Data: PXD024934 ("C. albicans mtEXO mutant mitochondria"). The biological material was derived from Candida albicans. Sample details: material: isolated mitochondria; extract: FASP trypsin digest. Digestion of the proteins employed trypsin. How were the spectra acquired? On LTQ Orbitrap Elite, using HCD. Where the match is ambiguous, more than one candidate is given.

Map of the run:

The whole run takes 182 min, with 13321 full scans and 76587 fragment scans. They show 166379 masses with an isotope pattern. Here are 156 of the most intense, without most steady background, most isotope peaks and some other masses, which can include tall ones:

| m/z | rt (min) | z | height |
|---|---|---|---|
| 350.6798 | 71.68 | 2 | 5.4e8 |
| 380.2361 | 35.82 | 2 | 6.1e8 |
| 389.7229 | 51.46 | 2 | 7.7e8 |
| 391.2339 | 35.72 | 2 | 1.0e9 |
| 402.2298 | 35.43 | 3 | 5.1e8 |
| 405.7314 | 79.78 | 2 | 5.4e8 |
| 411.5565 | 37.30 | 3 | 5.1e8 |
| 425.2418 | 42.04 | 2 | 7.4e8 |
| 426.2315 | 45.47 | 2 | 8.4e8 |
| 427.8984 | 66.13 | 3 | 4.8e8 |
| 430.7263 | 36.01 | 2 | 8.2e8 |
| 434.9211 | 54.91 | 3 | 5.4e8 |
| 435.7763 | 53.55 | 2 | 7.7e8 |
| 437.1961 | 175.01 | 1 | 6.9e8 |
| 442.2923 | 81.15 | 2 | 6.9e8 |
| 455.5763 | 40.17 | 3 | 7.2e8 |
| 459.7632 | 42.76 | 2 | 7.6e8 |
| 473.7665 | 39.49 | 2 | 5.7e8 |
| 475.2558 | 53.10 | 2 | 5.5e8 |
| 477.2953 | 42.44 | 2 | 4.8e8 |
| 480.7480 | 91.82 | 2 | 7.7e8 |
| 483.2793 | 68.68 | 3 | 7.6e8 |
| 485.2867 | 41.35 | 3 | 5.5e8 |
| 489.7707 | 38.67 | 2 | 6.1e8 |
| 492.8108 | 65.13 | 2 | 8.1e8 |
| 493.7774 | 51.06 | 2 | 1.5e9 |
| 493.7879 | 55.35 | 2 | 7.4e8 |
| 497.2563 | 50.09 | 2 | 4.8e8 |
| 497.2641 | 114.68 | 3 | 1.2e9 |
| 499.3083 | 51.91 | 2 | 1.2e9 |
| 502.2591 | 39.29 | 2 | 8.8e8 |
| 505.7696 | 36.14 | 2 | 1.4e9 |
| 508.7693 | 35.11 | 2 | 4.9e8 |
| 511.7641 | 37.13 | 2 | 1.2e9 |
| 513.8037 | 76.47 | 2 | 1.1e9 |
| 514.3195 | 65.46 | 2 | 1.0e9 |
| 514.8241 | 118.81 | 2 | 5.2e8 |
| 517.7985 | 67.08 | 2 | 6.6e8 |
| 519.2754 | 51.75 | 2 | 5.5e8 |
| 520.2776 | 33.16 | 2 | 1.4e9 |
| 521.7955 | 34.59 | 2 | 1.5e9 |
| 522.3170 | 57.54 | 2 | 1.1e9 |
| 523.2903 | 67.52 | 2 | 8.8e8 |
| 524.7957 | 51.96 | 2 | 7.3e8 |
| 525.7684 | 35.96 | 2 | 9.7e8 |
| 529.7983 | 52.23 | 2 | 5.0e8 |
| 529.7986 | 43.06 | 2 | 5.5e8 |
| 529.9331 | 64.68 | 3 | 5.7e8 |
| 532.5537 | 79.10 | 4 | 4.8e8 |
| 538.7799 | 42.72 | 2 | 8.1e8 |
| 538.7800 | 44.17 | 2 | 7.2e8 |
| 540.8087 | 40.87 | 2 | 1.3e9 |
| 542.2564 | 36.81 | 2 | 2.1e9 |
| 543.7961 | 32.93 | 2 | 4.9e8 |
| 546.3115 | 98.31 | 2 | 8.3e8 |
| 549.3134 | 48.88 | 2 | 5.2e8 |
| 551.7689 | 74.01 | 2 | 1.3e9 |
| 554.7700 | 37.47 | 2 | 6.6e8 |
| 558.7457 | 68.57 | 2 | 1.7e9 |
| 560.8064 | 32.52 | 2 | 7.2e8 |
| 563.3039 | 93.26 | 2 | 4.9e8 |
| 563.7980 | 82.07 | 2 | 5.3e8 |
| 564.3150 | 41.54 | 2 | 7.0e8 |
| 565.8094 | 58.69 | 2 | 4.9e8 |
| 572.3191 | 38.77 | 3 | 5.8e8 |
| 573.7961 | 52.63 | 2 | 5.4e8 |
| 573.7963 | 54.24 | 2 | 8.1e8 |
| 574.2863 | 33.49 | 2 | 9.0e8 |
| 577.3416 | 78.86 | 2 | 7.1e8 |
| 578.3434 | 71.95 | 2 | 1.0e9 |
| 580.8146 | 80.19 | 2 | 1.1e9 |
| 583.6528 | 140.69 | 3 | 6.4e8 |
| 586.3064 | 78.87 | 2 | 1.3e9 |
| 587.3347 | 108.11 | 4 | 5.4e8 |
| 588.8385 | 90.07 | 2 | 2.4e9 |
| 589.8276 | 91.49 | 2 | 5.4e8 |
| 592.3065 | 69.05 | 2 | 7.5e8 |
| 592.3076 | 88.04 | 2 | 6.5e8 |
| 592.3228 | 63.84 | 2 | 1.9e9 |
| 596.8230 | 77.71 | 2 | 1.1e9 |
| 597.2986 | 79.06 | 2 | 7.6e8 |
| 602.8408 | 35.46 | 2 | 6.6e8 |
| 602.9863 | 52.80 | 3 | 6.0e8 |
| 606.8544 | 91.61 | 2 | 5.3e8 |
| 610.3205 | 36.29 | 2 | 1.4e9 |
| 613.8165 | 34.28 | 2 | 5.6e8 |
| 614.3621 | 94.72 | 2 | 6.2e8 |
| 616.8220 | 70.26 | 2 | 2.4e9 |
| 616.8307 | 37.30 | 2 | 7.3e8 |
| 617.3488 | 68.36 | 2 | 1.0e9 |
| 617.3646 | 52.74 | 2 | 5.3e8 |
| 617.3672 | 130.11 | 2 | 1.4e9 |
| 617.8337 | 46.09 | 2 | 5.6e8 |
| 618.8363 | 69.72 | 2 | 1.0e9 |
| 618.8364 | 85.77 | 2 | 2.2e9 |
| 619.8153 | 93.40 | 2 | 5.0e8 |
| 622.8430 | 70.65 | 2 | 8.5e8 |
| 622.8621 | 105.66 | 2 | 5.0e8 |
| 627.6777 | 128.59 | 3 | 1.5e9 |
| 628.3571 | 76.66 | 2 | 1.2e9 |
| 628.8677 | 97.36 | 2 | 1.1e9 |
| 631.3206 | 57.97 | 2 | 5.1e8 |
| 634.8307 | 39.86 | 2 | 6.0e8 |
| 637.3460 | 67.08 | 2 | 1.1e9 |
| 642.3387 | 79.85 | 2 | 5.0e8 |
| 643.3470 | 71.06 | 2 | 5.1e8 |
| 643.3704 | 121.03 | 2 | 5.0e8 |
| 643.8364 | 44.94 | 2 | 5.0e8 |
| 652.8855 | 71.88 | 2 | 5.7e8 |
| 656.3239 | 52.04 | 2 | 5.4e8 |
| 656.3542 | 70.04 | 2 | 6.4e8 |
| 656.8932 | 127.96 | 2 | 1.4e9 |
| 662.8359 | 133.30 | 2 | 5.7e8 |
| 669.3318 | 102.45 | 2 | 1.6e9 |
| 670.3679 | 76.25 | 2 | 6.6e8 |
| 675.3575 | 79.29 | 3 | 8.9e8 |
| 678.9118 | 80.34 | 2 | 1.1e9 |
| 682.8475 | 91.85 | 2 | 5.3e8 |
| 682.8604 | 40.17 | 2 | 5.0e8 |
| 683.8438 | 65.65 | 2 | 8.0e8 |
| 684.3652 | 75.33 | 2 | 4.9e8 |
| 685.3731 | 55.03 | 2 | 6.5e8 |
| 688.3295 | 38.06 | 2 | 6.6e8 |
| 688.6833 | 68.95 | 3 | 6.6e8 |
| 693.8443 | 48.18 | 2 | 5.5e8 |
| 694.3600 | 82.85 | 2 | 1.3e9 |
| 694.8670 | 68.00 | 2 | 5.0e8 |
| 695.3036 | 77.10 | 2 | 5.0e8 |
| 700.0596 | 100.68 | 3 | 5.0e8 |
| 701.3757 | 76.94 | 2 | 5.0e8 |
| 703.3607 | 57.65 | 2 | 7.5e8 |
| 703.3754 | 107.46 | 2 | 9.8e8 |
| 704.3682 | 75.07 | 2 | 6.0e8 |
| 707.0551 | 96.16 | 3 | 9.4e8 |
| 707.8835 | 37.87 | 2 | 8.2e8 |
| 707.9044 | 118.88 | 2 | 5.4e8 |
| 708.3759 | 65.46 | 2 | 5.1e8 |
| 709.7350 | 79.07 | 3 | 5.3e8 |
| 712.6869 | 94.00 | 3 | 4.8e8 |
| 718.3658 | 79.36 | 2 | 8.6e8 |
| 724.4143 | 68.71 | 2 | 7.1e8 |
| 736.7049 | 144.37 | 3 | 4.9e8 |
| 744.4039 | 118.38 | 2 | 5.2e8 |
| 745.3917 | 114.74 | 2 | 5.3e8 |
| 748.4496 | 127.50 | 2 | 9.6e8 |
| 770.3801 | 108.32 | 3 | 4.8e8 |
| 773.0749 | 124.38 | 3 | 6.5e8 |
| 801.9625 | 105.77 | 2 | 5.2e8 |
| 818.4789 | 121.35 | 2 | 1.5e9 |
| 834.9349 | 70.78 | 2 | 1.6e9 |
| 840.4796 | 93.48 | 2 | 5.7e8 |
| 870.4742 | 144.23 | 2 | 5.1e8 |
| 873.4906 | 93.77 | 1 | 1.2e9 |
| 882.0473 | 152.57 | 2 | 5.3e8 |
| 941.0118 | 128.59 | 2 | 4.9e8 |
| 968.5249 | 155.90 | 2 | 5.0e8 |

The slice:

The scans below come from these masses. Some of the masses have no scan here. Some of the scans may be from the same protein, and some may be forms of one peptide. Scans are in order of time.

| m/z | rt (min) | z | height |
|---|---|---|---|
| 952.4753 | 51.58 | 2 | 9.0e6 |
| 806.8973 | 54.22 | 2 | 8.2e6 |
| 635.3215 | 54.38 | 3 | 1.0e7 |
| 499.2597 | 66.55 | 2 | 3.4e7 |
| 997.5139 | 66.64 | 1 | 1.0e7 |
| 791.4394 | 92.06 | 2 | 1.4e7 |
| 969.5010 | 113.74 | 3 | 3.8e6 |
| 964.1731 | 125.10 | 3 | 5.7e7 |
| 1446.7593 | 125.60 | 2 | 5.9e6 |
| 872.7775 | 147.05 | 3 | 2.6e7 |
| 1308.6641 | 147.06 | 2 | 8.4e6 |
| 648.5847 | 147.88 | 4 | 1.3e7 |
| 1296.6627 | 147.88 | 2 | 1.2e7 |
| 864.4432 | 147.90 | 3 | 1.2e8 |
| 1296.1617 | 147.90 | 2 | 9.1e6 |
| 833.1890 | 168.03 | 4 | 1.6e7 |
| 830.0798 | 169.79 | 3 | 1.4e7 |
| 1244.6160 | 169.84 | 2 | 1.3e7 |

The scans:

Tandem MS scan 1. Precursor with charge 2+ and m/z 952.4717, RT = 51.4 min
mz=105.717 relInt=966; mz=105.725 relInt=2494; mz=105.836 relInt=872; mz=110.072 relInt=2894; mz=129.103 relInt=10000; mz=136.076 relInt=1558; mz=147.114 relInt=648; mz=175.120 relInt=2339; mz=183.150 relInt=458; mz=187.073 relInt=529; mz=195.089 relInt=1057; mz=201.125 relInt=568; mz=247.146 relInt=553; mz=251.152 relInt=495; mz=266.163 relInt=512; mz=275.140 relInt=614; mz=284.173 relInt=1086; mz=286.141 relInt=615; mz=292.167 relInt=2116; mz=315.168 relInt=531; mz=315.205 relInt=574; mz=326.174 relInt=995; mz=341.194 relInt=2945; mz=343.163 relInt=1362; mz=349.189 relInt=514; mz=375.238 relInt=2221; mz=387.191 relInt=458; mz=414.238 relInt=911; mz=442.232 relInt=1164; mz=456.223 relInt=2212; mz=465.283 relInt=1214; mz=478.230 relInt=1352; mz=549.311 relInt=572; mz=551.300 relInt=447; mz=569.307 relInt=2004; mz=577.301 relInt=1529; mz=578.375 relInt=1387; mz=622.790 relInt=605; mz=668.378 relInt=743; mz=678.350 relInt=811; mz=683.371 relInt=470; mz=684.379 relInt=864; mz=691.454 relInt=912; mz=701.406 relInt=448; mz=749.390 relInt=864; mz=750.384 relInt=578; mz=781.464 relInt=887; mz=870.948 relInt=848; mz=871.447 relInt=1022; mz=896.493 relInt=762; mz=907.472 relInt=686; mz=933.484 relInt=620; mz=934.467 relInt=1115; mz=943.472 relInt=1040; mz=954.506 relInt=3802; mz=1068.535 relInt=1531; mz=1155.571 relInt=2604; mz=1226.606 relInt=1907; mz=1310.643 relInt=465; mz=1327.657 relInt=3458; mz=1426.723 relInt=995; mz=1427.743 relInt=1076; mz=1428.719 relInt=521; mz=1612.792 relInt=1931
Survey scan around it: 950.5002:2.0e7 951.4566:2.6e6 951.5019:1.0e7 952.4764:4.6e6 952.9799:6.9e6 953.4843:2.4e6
Best hit: YKGEVTASGDDLVIDGHK [probable, 90%]
Source protein: Glyceraldehyde-3-phosphate dehydrogenase (TDH3, Q5ADM7)
Ions assigned: 147.114 [y1] | 284.173 [y2] | 341.194 [y3] | 456.223 [y4] | 569.307 [y5] | 668.378 [y6] | 781.464 [y7] | 896.493 [y8] | 1068.535 [y10] | 1155.571 [y11] | 1226.606 [y12] | 1327.657 [y13] | 1426.723 [y14] | 1612.792 [y16] | 870.948 [y17(2+)] | 292.167 [b2] | 349.189 [b3] | 478.230 [b4] | 577.301 [b5] | 678.350 [b6] | 749.390 [b7] | 129.103 [y1-H2O] | 266.163 [y2-H2O] | 551.300 [y5-H2O] | 275.140 [b2-NH3] | 943.472 [precursor-H2O(2+)] | 187.073 [int GE] | 195.089 [int GH] | 201.125 [int VT] | 286.141 [int GEV] | 315.168 [int KGE] | 387.191 [int GEVT] | 414.238 [int KGEV] | 110.072 [immonium H] | 136.076 [immonium Y] | 871.447 [y17(2+)+i]

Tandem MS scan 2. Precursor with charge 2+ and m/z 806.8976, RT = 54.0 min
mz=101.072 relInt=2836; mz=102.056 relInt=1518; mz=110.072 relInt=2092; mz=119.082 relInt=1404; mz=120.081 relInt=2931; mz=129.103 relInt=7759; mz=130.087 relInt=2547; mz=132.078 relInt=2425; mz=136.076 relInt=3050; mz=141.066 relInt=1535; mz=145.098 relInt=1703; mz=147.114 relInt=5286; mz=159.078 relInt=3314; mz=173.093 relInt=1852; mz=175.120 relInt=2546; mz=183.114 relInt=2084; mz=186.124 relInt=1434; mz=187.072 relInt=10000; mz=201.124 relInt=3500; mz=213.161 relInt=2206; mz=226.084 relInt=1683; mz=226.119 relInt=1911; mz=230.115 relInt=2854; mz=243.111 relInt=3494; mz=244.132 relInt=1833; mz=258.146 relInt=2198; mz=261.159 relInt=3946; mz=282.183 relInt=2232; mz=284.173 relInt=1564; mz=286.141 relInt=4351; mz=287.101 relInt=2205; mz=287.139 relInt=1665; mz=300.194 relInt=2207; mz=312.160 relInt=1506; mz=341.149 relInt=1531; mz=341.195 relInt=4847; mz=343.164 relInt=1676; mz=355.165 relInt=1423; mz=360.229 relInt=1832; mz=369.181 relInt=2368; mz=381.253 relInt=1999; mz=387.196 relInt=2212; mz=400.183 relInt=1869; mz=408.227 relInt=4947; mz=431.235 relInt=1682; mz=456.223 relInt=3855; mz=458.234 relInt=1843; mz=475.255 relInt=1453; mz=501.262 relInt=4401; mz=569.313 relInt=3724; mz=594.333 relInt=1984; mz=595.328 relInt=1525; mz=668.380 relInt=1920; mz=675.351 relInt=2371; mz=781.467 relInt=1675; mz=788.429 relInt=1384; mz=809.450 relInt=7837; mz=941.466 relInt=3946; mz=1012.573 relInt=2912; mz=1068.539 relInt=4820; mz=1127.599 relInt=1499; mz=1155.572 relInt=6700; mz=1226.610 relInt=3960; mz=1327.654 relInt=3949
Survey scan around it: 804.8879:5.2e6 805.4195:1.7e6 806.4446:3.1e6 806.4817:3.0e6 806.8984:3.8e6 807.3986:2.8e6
Compared with scan 1, this peptide measures about 291.15 Da lighter. Shared peaks include that scan's y4, y5, y6, y7, y10, y11, y12 and y13.
Best hit: GEVTASGDDLVIDGHK [confident, 99%]
Source protein: Glyceraldehyde-3-phosphate dehydrogenase (TDH3, Q5ADM7)
Ions assigned: 147.114 [y1] | 284.173 [y2] | 341.195 [y3] | 456.223 [y4] | 569.313 [y5] | 668.380 [y6] | 781.467 [y7] | 1068.539 [y10] | 1155.572 [y11] | 1226.610 [y12] | 1327.654 [y13] | 187.072 [b2] | 286.141 [b3] | 129.103 [y1-H2O] | 130.087 [y1-NH3] | 369.181 [b4-H2O] | 159.078 [a2] | 258.146 [a3] | 102.056 [immonium E] | 110.072 [immonium H]

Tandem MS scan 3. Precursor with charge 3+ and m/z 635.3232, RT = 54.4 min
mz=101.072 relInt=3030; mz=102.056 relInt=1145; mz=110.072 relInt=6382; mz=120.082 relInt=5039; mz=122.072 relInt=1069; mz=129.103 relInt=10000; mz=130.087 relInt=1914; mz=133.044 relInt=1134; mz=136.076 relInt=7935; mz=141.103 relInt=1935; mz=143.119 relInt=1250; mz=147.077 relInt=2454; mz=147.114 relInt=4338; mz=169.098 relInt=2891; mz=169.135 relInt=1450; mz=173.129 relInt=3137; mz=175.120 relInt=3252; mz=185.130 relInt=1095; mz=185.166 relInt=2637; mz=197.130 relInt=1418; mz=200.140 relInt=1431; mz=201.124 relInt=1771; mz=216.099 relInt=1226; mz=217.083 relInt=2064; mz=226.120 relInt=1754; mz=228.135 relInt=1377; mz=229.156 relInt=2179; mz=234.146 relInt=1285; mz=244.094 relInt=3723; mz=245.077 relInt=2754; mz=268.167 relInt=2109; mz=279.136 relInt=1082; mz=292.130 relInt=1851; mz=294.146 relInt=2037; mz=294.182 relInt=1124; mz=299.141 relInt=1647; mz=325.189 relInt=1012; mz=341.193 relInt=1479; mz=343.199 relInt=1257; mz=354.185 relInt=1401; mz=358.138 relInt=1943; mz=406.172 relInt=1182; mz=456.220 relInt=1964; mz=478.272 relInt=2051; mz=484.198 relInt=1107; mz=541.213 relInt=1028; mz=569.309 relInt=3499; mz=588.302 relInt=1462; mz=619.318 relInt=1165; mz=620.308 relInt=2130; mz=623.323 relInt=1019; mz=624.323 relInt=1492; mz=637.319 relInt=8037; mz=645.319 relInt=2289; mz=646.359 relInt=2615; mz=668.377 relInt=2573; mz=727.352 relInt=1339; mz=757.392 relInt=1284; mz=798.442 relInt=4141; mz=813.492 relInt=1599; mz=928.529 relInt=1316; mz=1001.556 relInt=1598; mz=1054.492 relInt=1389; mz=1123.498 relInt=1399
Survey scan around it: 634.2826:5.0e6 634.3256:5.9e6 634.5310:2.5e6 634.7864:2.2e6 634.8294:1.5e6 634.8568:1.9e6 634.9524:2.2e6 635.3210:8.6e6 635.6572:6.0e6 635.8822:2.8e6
The same neutral mass as scan 1, in a different charge state, but 3 min later. The peaks in common include that scan's y1, y3, y4, y5 and y6.
Best hit: YKGEVTASGDDLVIDGHK [probable, 90%]
Source protein: Glyceraldehyde-3-phosphate dehydrogenase (TDH3, Q5ADM7)
Ions assigned: 147.114 [y1] | 341.193 [y3] | 456.220 [y4] | 569.309 [y5] | 668.377 [y6] | 1123.498 [b11] | 129.103 [y1-H2O] | 130.087 [y1-NH3] | 216.099 [int ASG] | 102.056 [immonium E] | 110.072 [immonium H] | 136.076 [immonium Y]

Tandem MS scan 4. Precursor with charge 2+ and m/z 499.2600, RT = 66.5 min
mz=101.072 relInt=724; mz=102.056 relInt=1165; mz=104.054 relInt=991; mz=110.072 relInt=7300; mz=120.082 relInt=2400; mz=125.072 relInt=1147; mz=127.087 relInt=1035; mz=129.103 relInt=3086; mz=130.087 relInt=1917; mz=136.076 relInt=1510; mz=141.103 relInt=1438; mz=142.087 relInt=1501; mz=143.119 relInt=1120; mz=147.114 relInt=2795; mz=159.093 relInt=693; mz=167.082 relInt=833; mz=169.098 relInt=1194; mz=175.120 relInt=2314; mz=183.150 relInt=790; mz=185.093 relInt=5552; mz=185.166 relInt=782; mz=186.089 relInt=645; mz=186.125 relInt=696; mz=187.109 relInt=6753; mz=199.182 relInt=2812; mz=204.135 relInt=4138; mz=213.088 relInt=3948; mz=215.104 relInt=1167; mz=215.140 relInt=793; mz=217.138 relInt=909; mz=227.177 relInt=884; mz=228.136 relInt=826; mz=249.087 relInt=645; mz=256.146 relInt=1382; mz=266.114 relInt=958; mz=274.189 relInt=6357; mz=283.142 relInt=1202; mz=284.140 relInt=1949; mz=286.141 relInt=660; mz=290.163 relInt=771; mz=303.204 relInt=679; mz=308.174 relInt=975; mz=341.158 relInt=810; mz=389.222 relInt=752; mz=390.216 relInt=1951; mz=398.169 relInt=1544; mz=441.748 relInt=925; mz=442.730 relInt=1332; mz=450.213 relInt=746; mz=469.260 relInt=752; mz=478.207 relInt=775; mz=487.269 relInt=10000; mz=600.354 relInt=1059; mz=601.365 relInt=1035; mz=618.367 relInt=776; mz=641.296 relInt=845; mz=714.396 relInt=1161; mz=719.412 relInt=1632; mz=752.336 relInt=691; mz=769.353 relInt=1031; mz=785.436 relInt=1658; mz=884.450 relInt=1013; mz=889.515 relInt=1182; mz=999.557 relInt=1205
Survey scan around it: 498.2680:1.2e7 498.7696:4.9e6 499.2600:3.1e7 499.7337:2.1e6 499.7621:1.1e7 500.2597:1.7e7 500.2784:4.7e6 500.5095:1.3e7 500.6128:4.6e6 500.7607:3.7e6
Best hit: DPANIPWGK [confident, 99%]
Source protein: Glyceraldehyde-3-phosphate dehydrogenase (TDH3, Q5ADM7)
Ions assigned: 147.114 [y1] | 204.135 [y2] | 390.216 [y3] | 487.269 [y4] | 600.354 [y5] | 714.396 [y6] | 785.436 [y7] | 441.748 [y8(2+)] | 213.088 [b2] | 398.169 [b4] | 129.103 [y1-H2O] | 130.087 [y1-NH3] | 186.125 [y2-H2O] | 187.109 [y2-NH3] | 469.260 [y4-H2O] | 266.114 [b3-H2O] | 185.093 [a2] | 141.103 [int PA-CO] | 169.098 [int PA] | 186.089 [int AN] | 228.136 [int NI] | 256.146 [int PW-CO] | 283.142 [int PAN] | 284.140 [int PW] | 159.093 [immonium W]

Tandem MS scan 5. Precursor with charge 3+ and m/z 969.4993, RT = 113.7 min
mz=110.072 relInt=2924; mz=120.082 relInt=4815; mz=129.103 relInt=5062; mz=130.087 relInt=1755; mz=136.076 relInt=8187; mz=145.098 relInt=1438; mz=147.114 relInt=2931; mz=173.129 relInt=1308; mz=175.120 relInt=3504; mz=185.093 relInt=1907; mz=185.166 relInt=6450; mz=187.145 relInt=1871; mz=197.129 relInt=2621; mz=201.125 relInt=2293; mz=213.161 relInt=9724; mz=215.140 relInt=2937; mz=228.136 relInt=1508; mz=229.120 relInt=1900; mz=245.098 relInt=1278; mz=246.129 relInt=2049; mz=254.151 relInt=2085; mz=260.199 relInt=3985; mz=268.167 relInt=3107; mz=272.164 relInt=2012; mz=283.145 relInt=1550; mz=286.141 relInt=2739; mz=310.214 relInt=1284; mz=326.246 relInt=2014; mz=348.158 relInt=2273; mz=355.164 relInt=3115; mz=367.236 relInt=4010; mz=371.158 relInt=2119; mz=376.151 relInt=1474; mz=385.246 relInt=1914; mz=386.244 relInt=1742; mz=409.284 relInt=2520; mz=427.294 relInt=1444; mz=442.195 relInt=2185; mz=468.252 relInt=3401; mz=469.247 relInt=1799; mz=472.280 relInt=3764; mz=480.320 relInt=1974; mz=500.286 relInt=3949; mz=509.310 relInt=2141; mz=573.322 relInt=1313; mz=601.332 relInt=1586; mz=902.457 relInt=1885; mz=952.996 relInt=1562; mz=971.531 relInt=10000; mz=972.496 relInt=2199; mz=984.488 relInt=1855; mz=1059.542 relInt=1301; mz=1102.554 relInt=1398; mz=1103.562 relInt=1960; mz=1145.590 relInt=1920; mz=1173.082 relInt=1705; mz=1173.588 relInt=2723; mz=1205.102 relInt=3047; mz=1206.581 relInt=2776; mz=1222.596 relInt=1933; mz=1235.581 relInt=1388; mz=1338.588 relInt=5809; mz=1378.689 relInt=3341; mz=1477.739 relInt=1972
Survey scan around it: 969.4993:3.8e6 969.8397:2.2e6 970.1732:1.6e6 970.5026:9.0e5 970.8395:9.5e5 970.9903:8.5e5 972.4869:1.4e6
Best hit: VIITAPSADAPM(ox)FVVGVNEDKYTPDLK [probable, 90%]
Source protein: Glyceraldehyde-3-phosphate dehydrogenase (TDH3, Q5ADM7)
Ions assigned: 147.114 [y1] | 260.199 [y2] | 472.280 [y4] | 573.322 [y5] | 1222.596 [y10] | 1378.689 [y12] | 984.488 [y17(2+)] | 1205.102 [y22(2+)] | 213.161 [b2] | 326.246 [b3] | 427.294 [b4] | 129.103 [y1-H2O] | 130.087 [y1-NH3] | 409.284 [b4-H2O] | 480.320 [b5-H2O] | 185.166 [a2] | 355.164 [int ADAP] | 371.158 [int PSAD] | 442.195 [int PSADA] | 120.082 [immonium F] | 136.076 [immonium Y]

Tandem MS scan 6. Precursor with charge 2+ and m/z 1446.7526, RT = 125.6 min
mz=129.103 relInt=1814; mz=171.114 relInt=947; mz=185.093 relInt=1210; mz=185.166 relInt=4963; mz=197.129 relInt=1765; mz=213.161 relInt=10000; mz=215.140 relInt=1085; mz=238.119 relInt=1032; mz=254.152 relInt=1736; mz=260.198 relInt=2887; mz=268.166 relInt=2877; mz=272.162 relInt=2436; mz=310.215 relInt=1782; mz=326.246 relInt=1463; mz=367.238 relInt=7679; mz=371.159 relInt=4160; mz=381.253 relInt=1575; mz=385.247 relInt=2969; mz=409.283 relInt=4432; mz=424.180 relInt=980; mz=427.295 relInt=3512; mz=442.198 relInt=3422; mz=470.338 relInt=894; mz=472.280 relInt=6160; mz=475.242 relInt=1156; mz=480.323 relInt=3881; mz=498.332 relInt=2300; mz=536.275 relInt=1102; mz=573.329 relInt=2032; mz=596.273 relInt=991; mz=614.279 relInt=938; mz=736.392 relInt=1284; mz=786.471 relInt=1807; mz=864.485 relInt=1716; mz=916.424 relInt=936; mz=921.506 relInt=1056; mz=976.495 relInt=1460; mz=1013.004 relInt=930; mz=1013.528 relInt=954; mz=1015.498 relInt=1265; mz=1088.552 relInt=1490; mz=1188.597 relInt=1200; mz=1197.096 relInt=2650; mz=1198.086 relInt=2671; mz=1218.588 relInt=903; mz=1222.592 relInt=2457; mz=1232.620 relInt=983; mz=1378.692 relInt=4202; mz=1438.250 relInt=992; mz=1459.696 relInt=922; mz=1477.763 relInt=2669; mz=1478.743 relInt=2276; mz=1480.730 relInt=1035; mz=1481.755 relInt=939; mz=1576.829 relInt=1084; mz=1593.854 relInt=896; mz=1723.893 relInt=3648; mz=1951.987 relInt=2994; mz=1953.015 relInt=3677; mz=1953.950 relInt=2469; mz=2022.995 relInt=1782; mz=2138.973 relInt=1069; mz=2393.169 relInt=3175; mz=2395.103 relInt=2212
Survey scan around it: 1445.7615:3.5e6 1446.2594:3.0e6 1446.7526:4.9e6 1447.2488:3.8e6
Best hit: VIITAPSADAPMFVVGVNEDKYTPDLK as its M+2 isotope [confident, 99%]
Source protein: Glyceraldehyde-3-phosphate dehydrogenase (TDH3, Q5ADM7)
Ions assigned: 260.198 [y2] | 472.280 [y4] | 573.329 [y5] | 736.392 [y6] | 864.485 [y7] | 1222.592 [y10] | 1378.692 [y12] | 1477.763 [y13] | 1576.829 [y14] | 1723.893 [y15] | 1951.987 [y17] | 976.495 [y17(2+)] | 2393.169 [y22] | 1197.096 [y22(2+)] | 1232.620 [y23(2+)] | 213.161 [b2] | 326.246 [b3] | 427.295 [b4] | 498.332 [b5] | 129.103 [y1-H2O] | 1188.597 [y22-NH3(2+)] | 409.283 [b4-H2O] | 480.323 [b5-H2O] | 921.506 [b10-H2O] | 185.166 [a2] | 470.338 [a5] | 185.093 [int PS] | 197.129 [int IT-H2O] | 215.140 [int IT] | 371.159 [int PSAD] | 442.198 [int PSADA] | 475.242 [int PMFV]

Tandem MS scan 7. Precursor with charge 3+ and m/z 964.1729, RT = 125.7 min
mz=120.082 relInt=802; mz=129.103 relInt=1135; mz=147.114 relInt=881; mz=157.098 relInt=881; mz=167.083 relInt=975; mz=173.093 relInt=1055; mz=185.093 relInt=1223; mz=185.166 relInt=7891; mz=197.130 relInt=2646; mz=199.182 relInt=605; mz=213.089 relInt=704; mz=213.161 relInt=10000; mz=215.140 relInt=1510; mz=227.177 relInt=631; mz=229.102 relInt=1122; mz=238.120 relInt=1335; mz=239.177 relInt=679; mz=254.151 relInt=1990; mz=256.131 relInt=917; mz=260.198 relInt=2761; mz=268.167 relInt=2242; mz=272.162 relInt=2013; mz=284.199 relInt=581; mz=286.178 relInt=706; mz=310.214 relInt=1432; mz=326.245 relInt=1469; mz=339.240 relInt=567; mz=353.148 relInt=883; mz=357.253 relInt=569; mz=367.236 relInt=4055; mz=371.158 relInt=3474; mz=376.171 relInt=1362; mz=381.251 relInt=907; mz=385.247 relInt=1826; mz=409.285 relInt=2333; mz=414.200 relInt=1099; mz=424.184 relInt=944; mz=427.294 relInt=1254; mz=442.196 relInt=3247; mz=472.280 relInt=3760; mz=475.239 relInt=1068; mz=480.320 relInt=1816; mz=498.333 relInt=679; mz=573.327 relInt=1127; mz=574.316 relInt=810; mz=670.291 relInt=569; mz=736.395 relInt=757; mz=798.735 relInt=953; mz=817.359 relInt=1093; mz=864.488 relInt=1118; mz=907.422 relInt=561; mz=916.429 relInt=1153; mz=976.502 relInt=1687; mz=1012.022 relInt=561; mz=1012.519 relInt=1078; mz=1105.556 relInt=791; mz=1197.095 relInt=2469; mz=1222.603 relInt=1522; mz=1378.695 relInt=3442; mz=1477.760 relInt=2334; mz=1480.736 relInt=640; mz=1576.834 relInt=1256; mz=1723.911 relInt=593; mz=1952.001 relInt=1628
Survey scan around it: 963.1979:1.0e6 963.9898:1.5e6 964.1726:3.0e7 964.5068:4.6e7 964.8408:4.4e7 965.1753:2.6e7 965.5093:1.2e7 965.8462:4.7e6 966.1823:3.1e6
Relative to scan 5, the neutral mass is about 15.98 Da lighter. Recurring here: that scan's b3, b4, y1, y2, y4, y5, y10 and y12. Shifted by that mass, divided by the ion's charge: that scan's y17(2+) to 976.502, y22(2+) to 1197.095.
Best hit: VIITAPSADAPMFVVGVNEDKYTPDLK [confident, 99%]
Source protein: Glyceraldehyde-3-phosphate dehydrogenase (TDH3, Q5ADM7)
Ions assigned: 147.114 [y1] | 260.198 [y2] | 472.280 [y4] | 573.327 [y5] | 736.395 [y6] | 864.488 [y7] | 1222.603 [y10] | 1378.695 [y12] | 1477.760 [y13] | 1576.834 [y14] | 1723.911 [y15] | 1952.001 [y17] | 976.502 [y17(2+)] | 1012.022 [y18(2+)] | 1197.095 [y22(2+)] | 213.161 [b2] | 326.245 [b3] | 427.294 [b4] | 498.333 [b5] | 129.103 [y1-H2O] | 409.285 [b4-H2O] | 480.320 [b5-H2O] | 185.166 [a2] | 157.098 [int VG] | 167.083 [int PS-H2O] | 173.093 [int TA] | 185.093 [int PS] | 197.130 [int IT-H2O] | 199.182 [int II-CO] | 213.089 [int PD] | 215.140 [int IT] | 227.177 [int II] | 229.102 [int PM] | 238.120 [int APS-H2O] | 256.131 [int APS] | 268.167 [int ITA-H2O] | 286.178 [int ITA] | 371.158 [int PSAD] | 376.171 [int PMF] | 442.196 [int PSADA] | 475.239 [int PMFV] | 120.082 [immonium F] | 1012.519 [y18(2+)+i]

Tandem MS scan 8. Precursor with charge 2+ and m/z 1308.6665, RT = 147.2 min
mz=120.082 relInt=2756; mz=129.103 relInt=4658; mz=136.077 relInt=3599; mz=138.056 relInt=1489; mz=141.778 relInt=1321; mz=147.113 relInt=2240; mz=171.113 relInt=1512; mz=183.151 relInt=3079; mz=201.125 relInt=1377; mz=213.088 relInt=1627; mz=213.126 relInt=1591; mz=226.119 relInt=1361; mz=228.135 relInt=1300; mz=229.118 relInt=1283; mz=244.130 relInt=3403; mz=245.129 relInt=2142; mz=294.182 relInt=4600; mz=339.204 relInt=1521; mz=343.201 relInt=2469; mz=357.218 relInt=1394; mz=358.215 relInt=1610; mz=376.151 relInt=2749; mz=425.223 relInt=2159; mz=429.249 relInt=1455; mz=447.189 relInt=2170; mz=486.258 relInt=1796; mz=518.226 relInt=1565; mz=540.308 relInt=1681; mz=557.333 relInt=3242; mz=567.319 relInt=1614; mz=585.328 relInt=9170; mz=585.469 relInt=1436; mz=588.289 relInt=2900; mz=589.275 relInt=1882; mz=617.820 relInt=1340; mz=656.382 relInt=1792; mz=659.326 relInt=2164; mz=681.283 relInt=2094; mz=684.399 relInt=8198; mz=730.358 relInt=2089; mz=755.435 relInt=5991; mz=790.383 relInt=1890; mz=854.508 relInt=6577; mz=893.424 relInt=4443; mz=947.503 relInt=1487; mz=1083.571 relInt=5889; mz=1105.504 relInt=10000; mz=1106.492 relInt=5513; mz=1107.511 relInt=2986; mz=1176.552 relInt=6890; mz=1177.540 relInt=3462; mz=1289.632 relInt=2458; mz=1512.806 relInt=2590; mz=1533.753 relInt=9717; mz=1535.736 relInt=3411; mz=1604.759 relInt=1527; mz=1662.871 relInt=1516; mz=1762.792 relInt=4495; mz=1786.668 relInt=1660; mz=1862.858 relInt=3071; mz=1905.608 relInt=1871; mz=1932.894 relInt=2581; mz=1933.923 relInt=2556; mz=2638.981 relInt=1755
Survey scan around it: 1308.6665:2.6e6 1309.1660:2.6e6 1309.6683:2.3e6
Best hit: KDIEVVAVNDPFIAPDYAAYMFK [confident, 98%]
Source protein: Glyceraldehyde-3-phosphate dehydrogenase (TDH3, Q5ADM7)
Ions assigned: 147.113 [y1] | 294.182 [y2] | 425.223 [y3] | 588.289 [y4] | 659.326 [y5] | 730.358 [y6] | 893.424 [y7] | 1105.504 [y9] | 1176.552 [y10] | 1289.632 [y11] | 1533.753 [y13] | 244.130 [b2] | 357.218 [b3] | 486.258 [b4] | 585.328 [b5] | 684.399 [b6] | 755.435 [b7] | 854.508 [b8] | 1083.571 [b10] | 129.103 [y1-H2O] | 226.119 [b2-H2O] | 339.204 [b3-H2O] | 567.319 [b5-H2O] | 557.333 [a5] | 171.113 [int VA] | 201.125 [int DI-CO] | 213.088 [int DP] | 229.118 [int DI] | 245.129 [int PF] | 358.215 [int PFI] | 376.151 [int PDY] | 429.249 [int PFIA] | 447.189 [int APDY] | 518.226 [int PDYAA] | 120.082 [immonium F] | 136.077 [immonium Y]

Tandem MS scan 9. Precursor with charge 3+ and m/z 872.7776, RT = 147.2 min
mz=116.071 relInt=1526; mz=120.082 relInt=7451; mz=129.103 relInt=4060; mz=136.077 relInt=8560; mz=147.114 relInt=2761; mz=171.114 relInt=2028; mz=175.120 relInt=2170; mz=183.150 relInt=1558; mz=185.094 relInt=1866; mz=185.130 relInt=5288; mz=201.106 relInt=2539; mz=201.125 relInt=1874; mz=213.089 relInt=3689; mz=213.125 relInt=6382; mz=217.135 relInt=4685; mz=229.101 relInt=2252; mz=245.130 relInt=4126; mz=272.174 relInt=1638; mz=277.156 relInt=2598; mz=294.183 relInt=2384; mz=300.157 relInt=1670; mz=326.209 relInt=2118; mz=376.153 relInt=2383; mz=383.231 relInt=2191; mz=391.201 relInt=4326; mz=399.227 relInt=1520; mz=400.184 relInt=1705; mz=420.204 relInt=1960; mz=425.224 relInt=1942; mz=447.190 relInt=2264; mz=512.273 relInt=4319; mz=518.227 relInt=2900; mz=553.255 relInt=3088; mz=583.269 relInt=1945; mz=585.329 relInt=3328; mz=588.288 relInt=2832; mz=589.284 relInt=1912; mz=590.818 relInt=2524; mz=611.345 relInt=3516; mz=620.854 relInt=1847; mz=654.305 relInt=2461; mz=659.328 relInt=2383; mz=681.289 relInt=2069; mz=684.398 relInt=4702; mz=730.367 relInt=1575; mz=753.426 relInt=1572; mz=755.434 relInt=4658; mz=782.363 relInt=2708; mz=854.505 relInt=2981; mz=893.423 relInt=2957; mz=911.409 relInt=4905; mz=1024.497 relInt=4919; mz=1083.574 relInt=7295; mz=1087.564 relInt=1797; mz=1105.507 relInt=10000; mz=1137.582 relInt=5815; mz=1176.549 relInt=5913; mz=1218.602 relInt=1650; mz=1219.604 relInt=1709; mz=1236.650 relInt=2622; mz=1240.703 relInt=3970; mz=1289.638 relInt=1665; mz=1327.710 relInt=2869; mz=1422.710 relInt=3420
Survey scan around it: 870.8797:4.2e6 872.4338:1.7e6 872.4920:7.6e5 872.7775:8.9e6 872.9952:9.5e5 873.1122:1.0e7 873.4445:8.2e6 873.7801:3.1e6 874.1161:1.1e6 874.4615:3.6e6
The same neutral mass as scan 8, in a different charge state and at about the same time. Shared peaks include scan 8's y3, y4, y5, y6, y7, y9, y10 and y11.
Best hit: KDIEVVAVNDPFIAPDYAAYMFK [confident, 99%]
Source protein: Glyceraldehyde-3-phosphate dehydrogenase (TDH3, Q5ADM7)
Ions assigned: 147.114 [y1] | 294.183 [y2] | 425.224 [y3] | 588.288 [y4] | 659.328 [y5] | 730.367 [y6] | 893.423 [y7] | 1105.507 [y9] | 553.255 [y9(2+)] | 1176.549 [y10] | 1289.638 [y11] | 585.329 [b5] | 684.398 [b6] | 755.434 [b7] | 854.505 [b8] | 1083.574 [b10] | 590.818 [b11(2+)] | 1327.710 [b12] | 129.103 [y1-H2O] | 277.156 [y2-NH3] | 171.114 [int VA] | 185.094 [int DP-CO] | 185.130 [int IA] | 213.089 [int DP] | 217.135 [int PF-CO] | 245.130 [int PF] | 376.153 [int PDY] | 399.227 [int EVVA] | 400.184 [int AVND] | 447.190 [int APDY] | 518.227 [int PDYAA] | 681.289 [int PDYAAY] | 120.082 [immonium F] | 136.077 [immonium Y]

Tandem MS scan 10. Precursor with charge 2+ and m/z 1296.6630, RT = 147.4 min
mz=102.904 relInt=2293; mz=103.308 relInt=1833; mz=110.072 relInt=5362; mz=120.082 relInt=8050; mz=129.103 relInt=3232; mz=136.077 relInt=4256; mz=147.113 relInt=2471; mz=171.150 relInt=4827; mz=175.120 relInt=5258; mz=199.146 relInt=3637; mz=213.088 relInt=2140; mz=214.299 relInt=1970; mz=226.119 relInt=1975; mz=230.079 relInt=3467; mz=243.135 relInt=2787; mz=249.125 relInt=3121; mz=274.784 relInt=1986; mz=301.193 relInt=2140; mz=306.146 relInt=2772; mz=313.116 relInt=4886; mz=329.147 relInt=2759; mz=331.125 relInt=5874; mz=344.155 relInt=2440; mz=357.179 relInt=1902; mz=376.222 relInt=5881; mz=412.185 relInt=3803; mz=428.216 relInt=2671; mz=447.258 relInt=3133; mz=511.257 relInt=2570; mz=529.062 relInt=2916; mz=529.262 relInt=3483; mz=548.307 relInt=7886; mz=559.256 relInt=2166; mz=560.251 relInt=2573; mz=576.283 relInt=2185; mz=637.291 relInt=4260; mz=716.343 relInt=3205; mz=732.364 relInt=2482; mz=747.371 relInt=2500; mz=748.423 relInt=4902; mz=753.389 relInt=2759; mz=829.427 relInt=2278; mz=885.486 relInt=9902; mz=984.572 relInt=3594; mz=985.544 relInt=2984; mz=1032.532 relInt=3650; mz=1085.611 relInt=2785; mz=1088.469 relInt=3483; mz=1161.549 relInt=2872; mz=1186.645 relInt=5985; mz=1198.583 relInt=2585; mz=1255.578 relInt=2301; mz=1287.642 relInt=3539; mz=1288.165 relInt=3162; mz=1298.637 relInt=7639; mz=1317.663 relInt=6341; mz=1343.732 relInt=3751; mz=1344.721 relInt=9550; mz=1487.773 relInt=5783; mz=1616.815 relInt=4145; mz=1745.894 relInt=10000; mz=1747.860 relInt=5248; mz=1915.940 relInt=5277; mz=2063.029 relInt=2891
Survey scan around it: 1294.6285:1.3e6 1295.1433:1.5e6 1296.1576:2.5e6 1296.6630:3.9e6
Best hit: VVNDTFGIEEGLMTTVHSITATQK as its M+1 isotope [confident, 99%]
Source protein: Glyceraldehyde-3-phosphate dehydrogenase (TDH3, Q5ADM7)
Ions assigned: 147.113 [y1] | 376.222 [y3] | 447.258 [y4] | 548.307 [y5] | 748.423 [y7] | 885.486 [y8] | 1085.611 [y10] | 1186.645 [y11] | 1317.663 [y12] | 1487.773 [y14] | 1616.815 [y15] | 1745.894 [y16] | 2063.029 [y19] | 199.146 [b2] | 428.216 [b4] | 529.262 [b5] | 1161.549 [b11] | 129.103 [y1-H2O] | 511.257 [b5-H2O] | 171.150 [a2] | 1287.642 [precursor-NH3(2+)] | 230.079 [int ND] | 243.135 [int IE] | 249.125 [int TF] | 306.146 [int TFG] | 313.116 [int NDT-H2O] | 329.147 [int VND] | 331.125 [int NDT] | 110.072 [immonium H] | 120.082 [immonium F]

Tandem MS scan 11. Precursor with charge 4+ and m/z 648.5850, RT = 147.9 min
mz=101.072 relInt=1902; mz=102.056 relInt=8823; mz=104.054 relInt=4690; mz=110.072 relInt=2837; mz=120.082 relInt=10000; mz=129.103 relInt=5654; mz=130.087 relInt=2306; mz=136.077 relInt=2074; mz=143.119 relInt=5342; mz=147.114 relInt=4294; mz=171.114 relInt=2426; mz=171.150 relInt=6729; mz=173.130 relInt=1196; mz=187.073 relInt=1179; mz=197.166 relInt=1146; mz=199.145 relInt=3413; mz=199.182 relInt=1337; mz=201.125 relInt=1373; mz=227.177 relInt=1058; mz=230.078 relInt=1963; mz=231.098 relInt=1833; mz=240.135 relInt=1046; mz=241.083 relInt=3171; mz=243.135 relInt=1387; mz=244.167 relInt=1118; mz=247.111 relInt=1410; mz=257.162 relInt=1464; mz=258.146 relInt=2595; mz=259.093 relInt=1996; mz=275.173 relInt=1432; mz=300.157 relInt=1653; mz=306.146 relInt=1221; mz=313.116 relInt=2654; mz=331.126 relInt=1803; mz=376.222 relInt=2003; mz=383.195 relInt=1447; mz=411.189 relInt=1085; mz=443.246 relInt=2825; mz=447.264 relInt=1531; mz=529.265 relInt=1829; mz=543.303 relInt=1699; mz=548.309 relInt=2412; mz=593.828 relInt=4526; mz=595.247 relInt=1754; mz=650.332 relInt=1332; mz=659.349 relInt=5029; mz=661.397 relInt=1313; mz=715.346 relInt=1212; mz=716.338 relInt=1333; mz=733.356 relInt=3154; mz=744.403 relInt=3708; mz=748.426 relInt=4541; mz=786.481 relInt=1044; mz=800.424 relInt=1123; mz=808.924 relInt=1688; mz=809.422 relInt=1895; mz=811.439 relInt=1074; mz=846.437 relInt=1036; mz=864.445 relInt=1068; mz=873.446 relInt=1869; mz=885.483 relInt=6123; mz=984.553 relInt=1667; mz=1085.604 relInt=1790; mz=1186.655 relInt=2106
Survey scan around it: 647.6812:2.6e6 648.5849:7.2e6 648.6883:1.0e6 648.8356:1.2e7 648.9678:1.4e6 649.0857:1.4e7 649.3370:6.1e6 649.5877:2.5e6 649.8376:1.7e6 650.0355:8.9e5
Best hit: VVNDTFGIEEGLMTTVHSITATQK [confident, 99%]
Source protein: Glyceraldehyde-3-phosphate dehydrogenase (TDH3, Q5ADM7)
Ions assigned: 147.114 [y1] | 275.173 [y2] | 376.222 [y3] | 447.264 [y4] | 548.309 [y5] | 661.397 [y6] | 748.426 [y7] | 885.483 [y8] | 443.246 [y8(2+)] | 984.553 [y9] | 1085.604 [y10] | 543.303 [y10(2+)] | 1186.655 [y11] | 593.828 [y11(2+)] | 659.349 [y12(2+)] | 744.403 [y14(2+)] | 808.924 [y15(2+)] | 873.446 [y16(2+)] | 199.145 [b2] | 529.265 [b5] | 733.356 [b7] | 846.437 [b8] | 129.103 [y1-H2O] | 130.087 [y1-NH3] | 257.162 [y2-H2O] | 258.146 [y2-NH3] | 864.445 [y16-H2O(2+)] | 411.189 [b4-NH3] | 715.346 [b7-H2O] | 171.150 [a2] | 143.119 [int GI-CO] | 171.114 [int GI] | 173.130 [int TV-CO] | 187.073 [int EG] | 201.125 [int TV] | 230.078 [int ND] | 231.098 [int EE-CO] | 241.083 [int EE-H2O] | 243.135 [int IE] | 259.093 [int EE] | 300.157 [int GIE] | 306.146 [int TFG] | 313.116 [int NDT-H2O] | 331.126 [int NDT] | 101.072 [immonium Q] | 102.056 [immonium E] | 104.054 [immonium M] | 110.072 [immonium H] | 120.082 [immonium F] | 809.422 [y15(2+)+i]

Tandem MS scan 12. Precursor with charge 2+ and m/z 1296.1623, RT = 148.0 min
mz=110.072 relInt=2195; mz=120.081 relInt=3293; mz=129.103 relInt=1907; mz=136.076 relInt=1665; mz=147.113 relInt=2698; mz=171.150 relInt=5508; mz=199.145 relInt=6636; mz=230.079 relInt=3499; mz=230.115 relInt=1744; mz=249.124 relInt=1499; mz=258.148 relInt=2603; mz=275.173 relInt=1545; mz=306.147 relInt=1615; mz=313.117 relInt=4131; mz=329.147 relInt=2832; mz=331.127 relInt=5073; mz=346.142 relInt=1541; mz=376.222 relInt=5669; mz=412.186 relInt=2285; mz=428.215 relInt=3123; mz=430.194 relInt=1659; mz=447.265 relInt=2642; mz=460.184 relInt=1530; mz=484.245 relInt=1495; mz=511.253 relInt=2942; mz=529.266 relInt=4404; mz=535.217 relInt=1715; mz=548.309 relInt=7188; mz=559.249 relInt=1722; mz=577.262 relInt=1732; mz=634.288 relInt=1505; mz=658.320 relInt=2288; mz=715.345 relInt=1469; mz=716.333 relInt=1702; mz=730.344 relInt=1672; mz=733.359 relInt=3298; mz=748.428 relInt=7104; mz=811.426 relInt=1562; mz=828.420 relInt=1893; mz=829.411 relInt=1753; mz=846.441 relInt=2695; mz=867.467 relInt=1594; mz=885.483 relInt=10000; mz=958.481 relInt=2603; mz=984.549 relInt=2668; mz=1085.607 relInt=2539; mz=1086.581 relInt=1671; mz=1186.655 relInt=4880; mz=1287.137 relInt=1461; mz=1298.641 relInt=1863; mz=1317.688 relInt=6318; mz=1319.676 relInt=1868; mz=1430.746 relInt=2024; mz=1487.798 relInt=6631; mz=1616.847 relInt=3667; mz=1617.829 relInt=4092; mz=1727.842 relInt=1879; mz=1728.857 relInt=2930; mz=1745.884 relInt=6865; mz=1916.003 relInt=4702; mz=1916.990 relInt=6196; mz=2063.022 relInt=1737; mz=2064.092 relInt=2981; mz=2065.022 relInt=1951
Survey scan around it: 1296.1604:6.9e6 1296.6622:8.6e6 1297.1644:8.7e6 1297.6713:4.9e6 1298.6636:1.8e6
The same neutral mass as scan 11, in a different charge state and at about the same time. Shared peaks include scan 11's y3, y4, y5, y7, y8, y9, y10 and y11.
Best hit: VVNDTFGIEEGLMTTVHSITATQK [confident, 99%]
Source protein: Glyceraldehyde-3-phosphate dehydrogenase (TDH3, Q5ADM7)
Ions assigned: 147.113 [y1] | 275.173 [y2] | 376.222 [y3] | 447.265 [y4] | 548.309 [y5] | 748.428 [y7] | 885.483 [y8] | 984.549 [y9] | 1085.607 [y10] | 1186.655 [y11] | 1317.688 [y12] | 1487.798 [y14] | 1616.847 [y15] | 1745.884 [y16] | 1916.003 [y18] | 958.481 [y18(2+)] | 2063.022 [y19] | 199.145 [b2] | 428.215 [b4] | 529.266 [b5] | 733.359 [b7] | 846.441 [b8] | 129.103 [y1-H2O] | 258.148 [y2-NH3] | 867.467 [y8-H2O] | 1727.842 [y16-H2O] | 1728.857 [y16-NH3] | 511.253 [b5-H2O] | 658.320 [b6-H2O] | 715.345 [b7-H2O] | 716.333 [b7-NH3] | 828.420 [b8-H2O] | 829.411 [b8-NH3] | 171.150 [a2] | 1287.137 [precursor-H2O(2+)] | 230.079 [int ND] | 230.115 [int TQ] | 249.124 [int TF] | 306.147 [int TFG] | 313.117 [int NDT-H2O] | 329.147 [int VND] | 331.127 [int NDT] | 430.194 [int VNDT] | 110.072 [immonium H] | 120.081 [immonium F]

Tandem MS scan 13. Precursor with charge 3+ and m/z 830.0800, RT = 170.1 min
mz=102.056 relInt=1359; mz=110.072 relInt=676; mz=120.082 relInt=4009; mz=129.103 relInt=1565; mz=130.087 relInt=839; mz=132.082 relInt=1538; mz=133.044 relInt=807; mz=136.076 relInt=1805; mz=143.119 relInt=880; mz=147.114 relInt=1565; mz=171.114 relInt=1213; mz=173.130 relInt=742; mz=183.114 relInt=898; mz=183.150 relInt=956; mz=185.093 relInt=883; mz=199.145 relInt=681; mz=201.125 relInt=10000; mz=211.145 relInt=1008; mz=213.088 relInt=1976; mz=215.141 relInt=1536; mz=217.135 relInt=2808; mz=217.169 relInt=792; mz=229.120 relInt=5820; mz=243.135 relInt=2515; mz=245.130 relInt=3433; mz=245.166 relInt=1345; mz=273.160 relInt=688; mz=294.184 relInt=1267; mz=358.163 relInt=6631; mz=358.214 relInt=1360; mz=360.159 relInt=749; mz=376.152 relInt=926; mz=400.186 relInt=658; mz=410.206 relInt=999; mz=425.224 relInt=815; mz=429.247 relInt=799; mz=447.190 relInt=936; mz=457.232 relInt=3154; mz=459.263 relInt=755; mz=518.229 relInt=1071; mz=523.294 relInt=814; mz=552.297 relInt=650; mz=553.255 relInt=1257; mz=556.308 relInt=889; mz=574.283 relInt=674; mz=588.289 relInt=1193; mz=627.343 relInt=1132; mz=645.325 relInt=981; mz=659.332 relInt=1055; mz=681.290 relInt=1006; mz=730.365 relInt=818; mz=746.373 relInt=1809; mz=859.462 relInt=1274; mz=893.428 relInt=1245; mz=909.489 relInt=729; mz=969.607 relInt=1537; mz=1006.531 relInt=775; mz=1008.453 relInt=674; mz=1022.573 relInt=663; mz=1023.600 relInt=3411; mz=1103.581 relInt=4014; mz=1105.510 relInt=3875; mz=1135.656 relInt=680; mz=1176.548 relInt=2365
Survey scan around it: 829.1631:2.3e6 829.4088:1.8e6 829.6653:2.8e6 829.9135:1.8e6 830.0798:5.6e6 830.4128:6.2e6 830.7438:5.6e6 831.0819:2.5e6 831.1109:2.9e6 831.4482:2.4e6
Compared with scan 9, this peptide measures about 128.09 Da lighter. Shared peaks include that scan's y3, y4, y5, y6, y7, y9, y9(2+) and y10. Shifted by that mass: scan 9's b5 to 457.232 (b4 here), b7 to 627.343 (b6 here).
Best hit: DIEVVAVNDPFIAPDYAAYMFK [confident, 99%]
Source protein: Glyceraldehyde-3-phosphate dehydrogenase (TDH3, Q5ADM7)
Ions assigned: 147.114 [y1] | 294.184 [y2] | 425.224 [y3] | 588.289 [y4] | 659.332 [y5] | 730.365 [y6] | 893.428 [y7] | 1008.453 [y8] | 1105.510 [y9] | 553.255 [y9(2+)] | 1176.548 [y10] | 645.325 [y11(2+)] | 229.120 [b2] | 358.163 [b3] | 457.232 [b4] | 627.343 [b6] | 129.103 [y1-H2O] | 130.087 [y1-NH3] | 201.125 [a2] | 143.119 [int VA-CO] | 171.114 [int VA] | 185.093 [int DP-CO] | 199.145 [int VV] | 213.088 [int DP] | 215.141 [int IE-CO] | 217.135 [int PF-CO] | 243.135 [int IE] | 245.130 [int PF] | 358.214 [int PFI] | 360.159 [int DPF] | 376.152 [int PDY] | 400.186 [int AVND] | 447.190 [int APDY] | 518.229 [int PDYAA] | 681.290 [int PDYAAY] | 102.056 [immonium E] | 120.082 [immonium F] | 136.076 [immonium Y]

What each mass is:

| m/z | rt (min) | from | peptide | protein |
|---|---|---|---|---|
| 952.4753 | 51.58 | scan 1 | YKGEVTASGDDLVIDGHK | TDH3 |
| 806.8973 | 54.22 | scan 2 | GEVTASGDDLVIDGHK | TDH3 |
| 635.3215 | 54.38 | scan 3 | YKGEVTASGDDLVIDGHK | TDH3 |
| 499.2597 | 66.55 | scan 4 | DPANIPWGK | TDH3 |
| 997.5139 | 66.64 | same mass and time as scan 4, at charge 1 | DPANIPWGK | TDH3 |
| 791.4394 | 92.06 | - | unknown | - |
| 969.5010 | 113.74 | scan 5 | VIITAPSADAPM(ox)FVVGVNEDKYTPDLK | TDH3 |
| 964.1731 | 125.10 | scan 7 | VIITAPSADAPMFVVGVNEDKYTPDLK | TDH3 |
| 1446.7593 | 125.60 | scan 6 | VIITAPSADAPMFVVGVNEDKYTPDLK as its M+2 isotope | TDH3 |
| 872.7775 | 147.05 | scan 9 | KDIEVVAVNDPFIAPDYAAYMFK | TDH3 |
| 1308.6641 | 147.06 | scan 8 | KDIEVVAVNDPFIAPDYAAYMFK | TDH3 |
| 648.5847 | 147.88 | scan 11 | VVNDTFGIEEGLMTTVHSITATQK | TDH3 |
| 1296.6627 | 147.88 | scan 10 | VVNDTFGIEEGLMTTVHSITATQK as its M+1 isotope | TDH3 |
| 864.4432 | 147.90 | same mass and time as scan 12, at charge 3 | VVNDTFGIEEGLMTTVHSITATQK | TDH3 |
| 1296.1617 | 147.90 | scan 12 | VVNDTFGIEEGLMTTVHSITATQK | TDH3 |
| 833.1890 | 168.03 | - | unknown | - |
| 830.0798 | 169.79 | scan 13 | DIEVVAVNDPFIAPDYAAYMFK | TDH3 |
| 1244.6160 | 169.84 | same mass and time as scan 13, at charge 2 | DIEVVAVNDPFIAPDYAAYMFK | TDH3 |

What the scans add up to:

- Scans 1, 2, 3, 4, 5, 6, 7, 8, 9, 10, 11, 12 and 13: 7 peptides of Glyceraldehyde-3-phosphate dehydrogenase (TDH3, Q5ADM7). These scans cover residues 25-47, 55-72, 80-88, 118-144 and 162-185 of its 335 residues.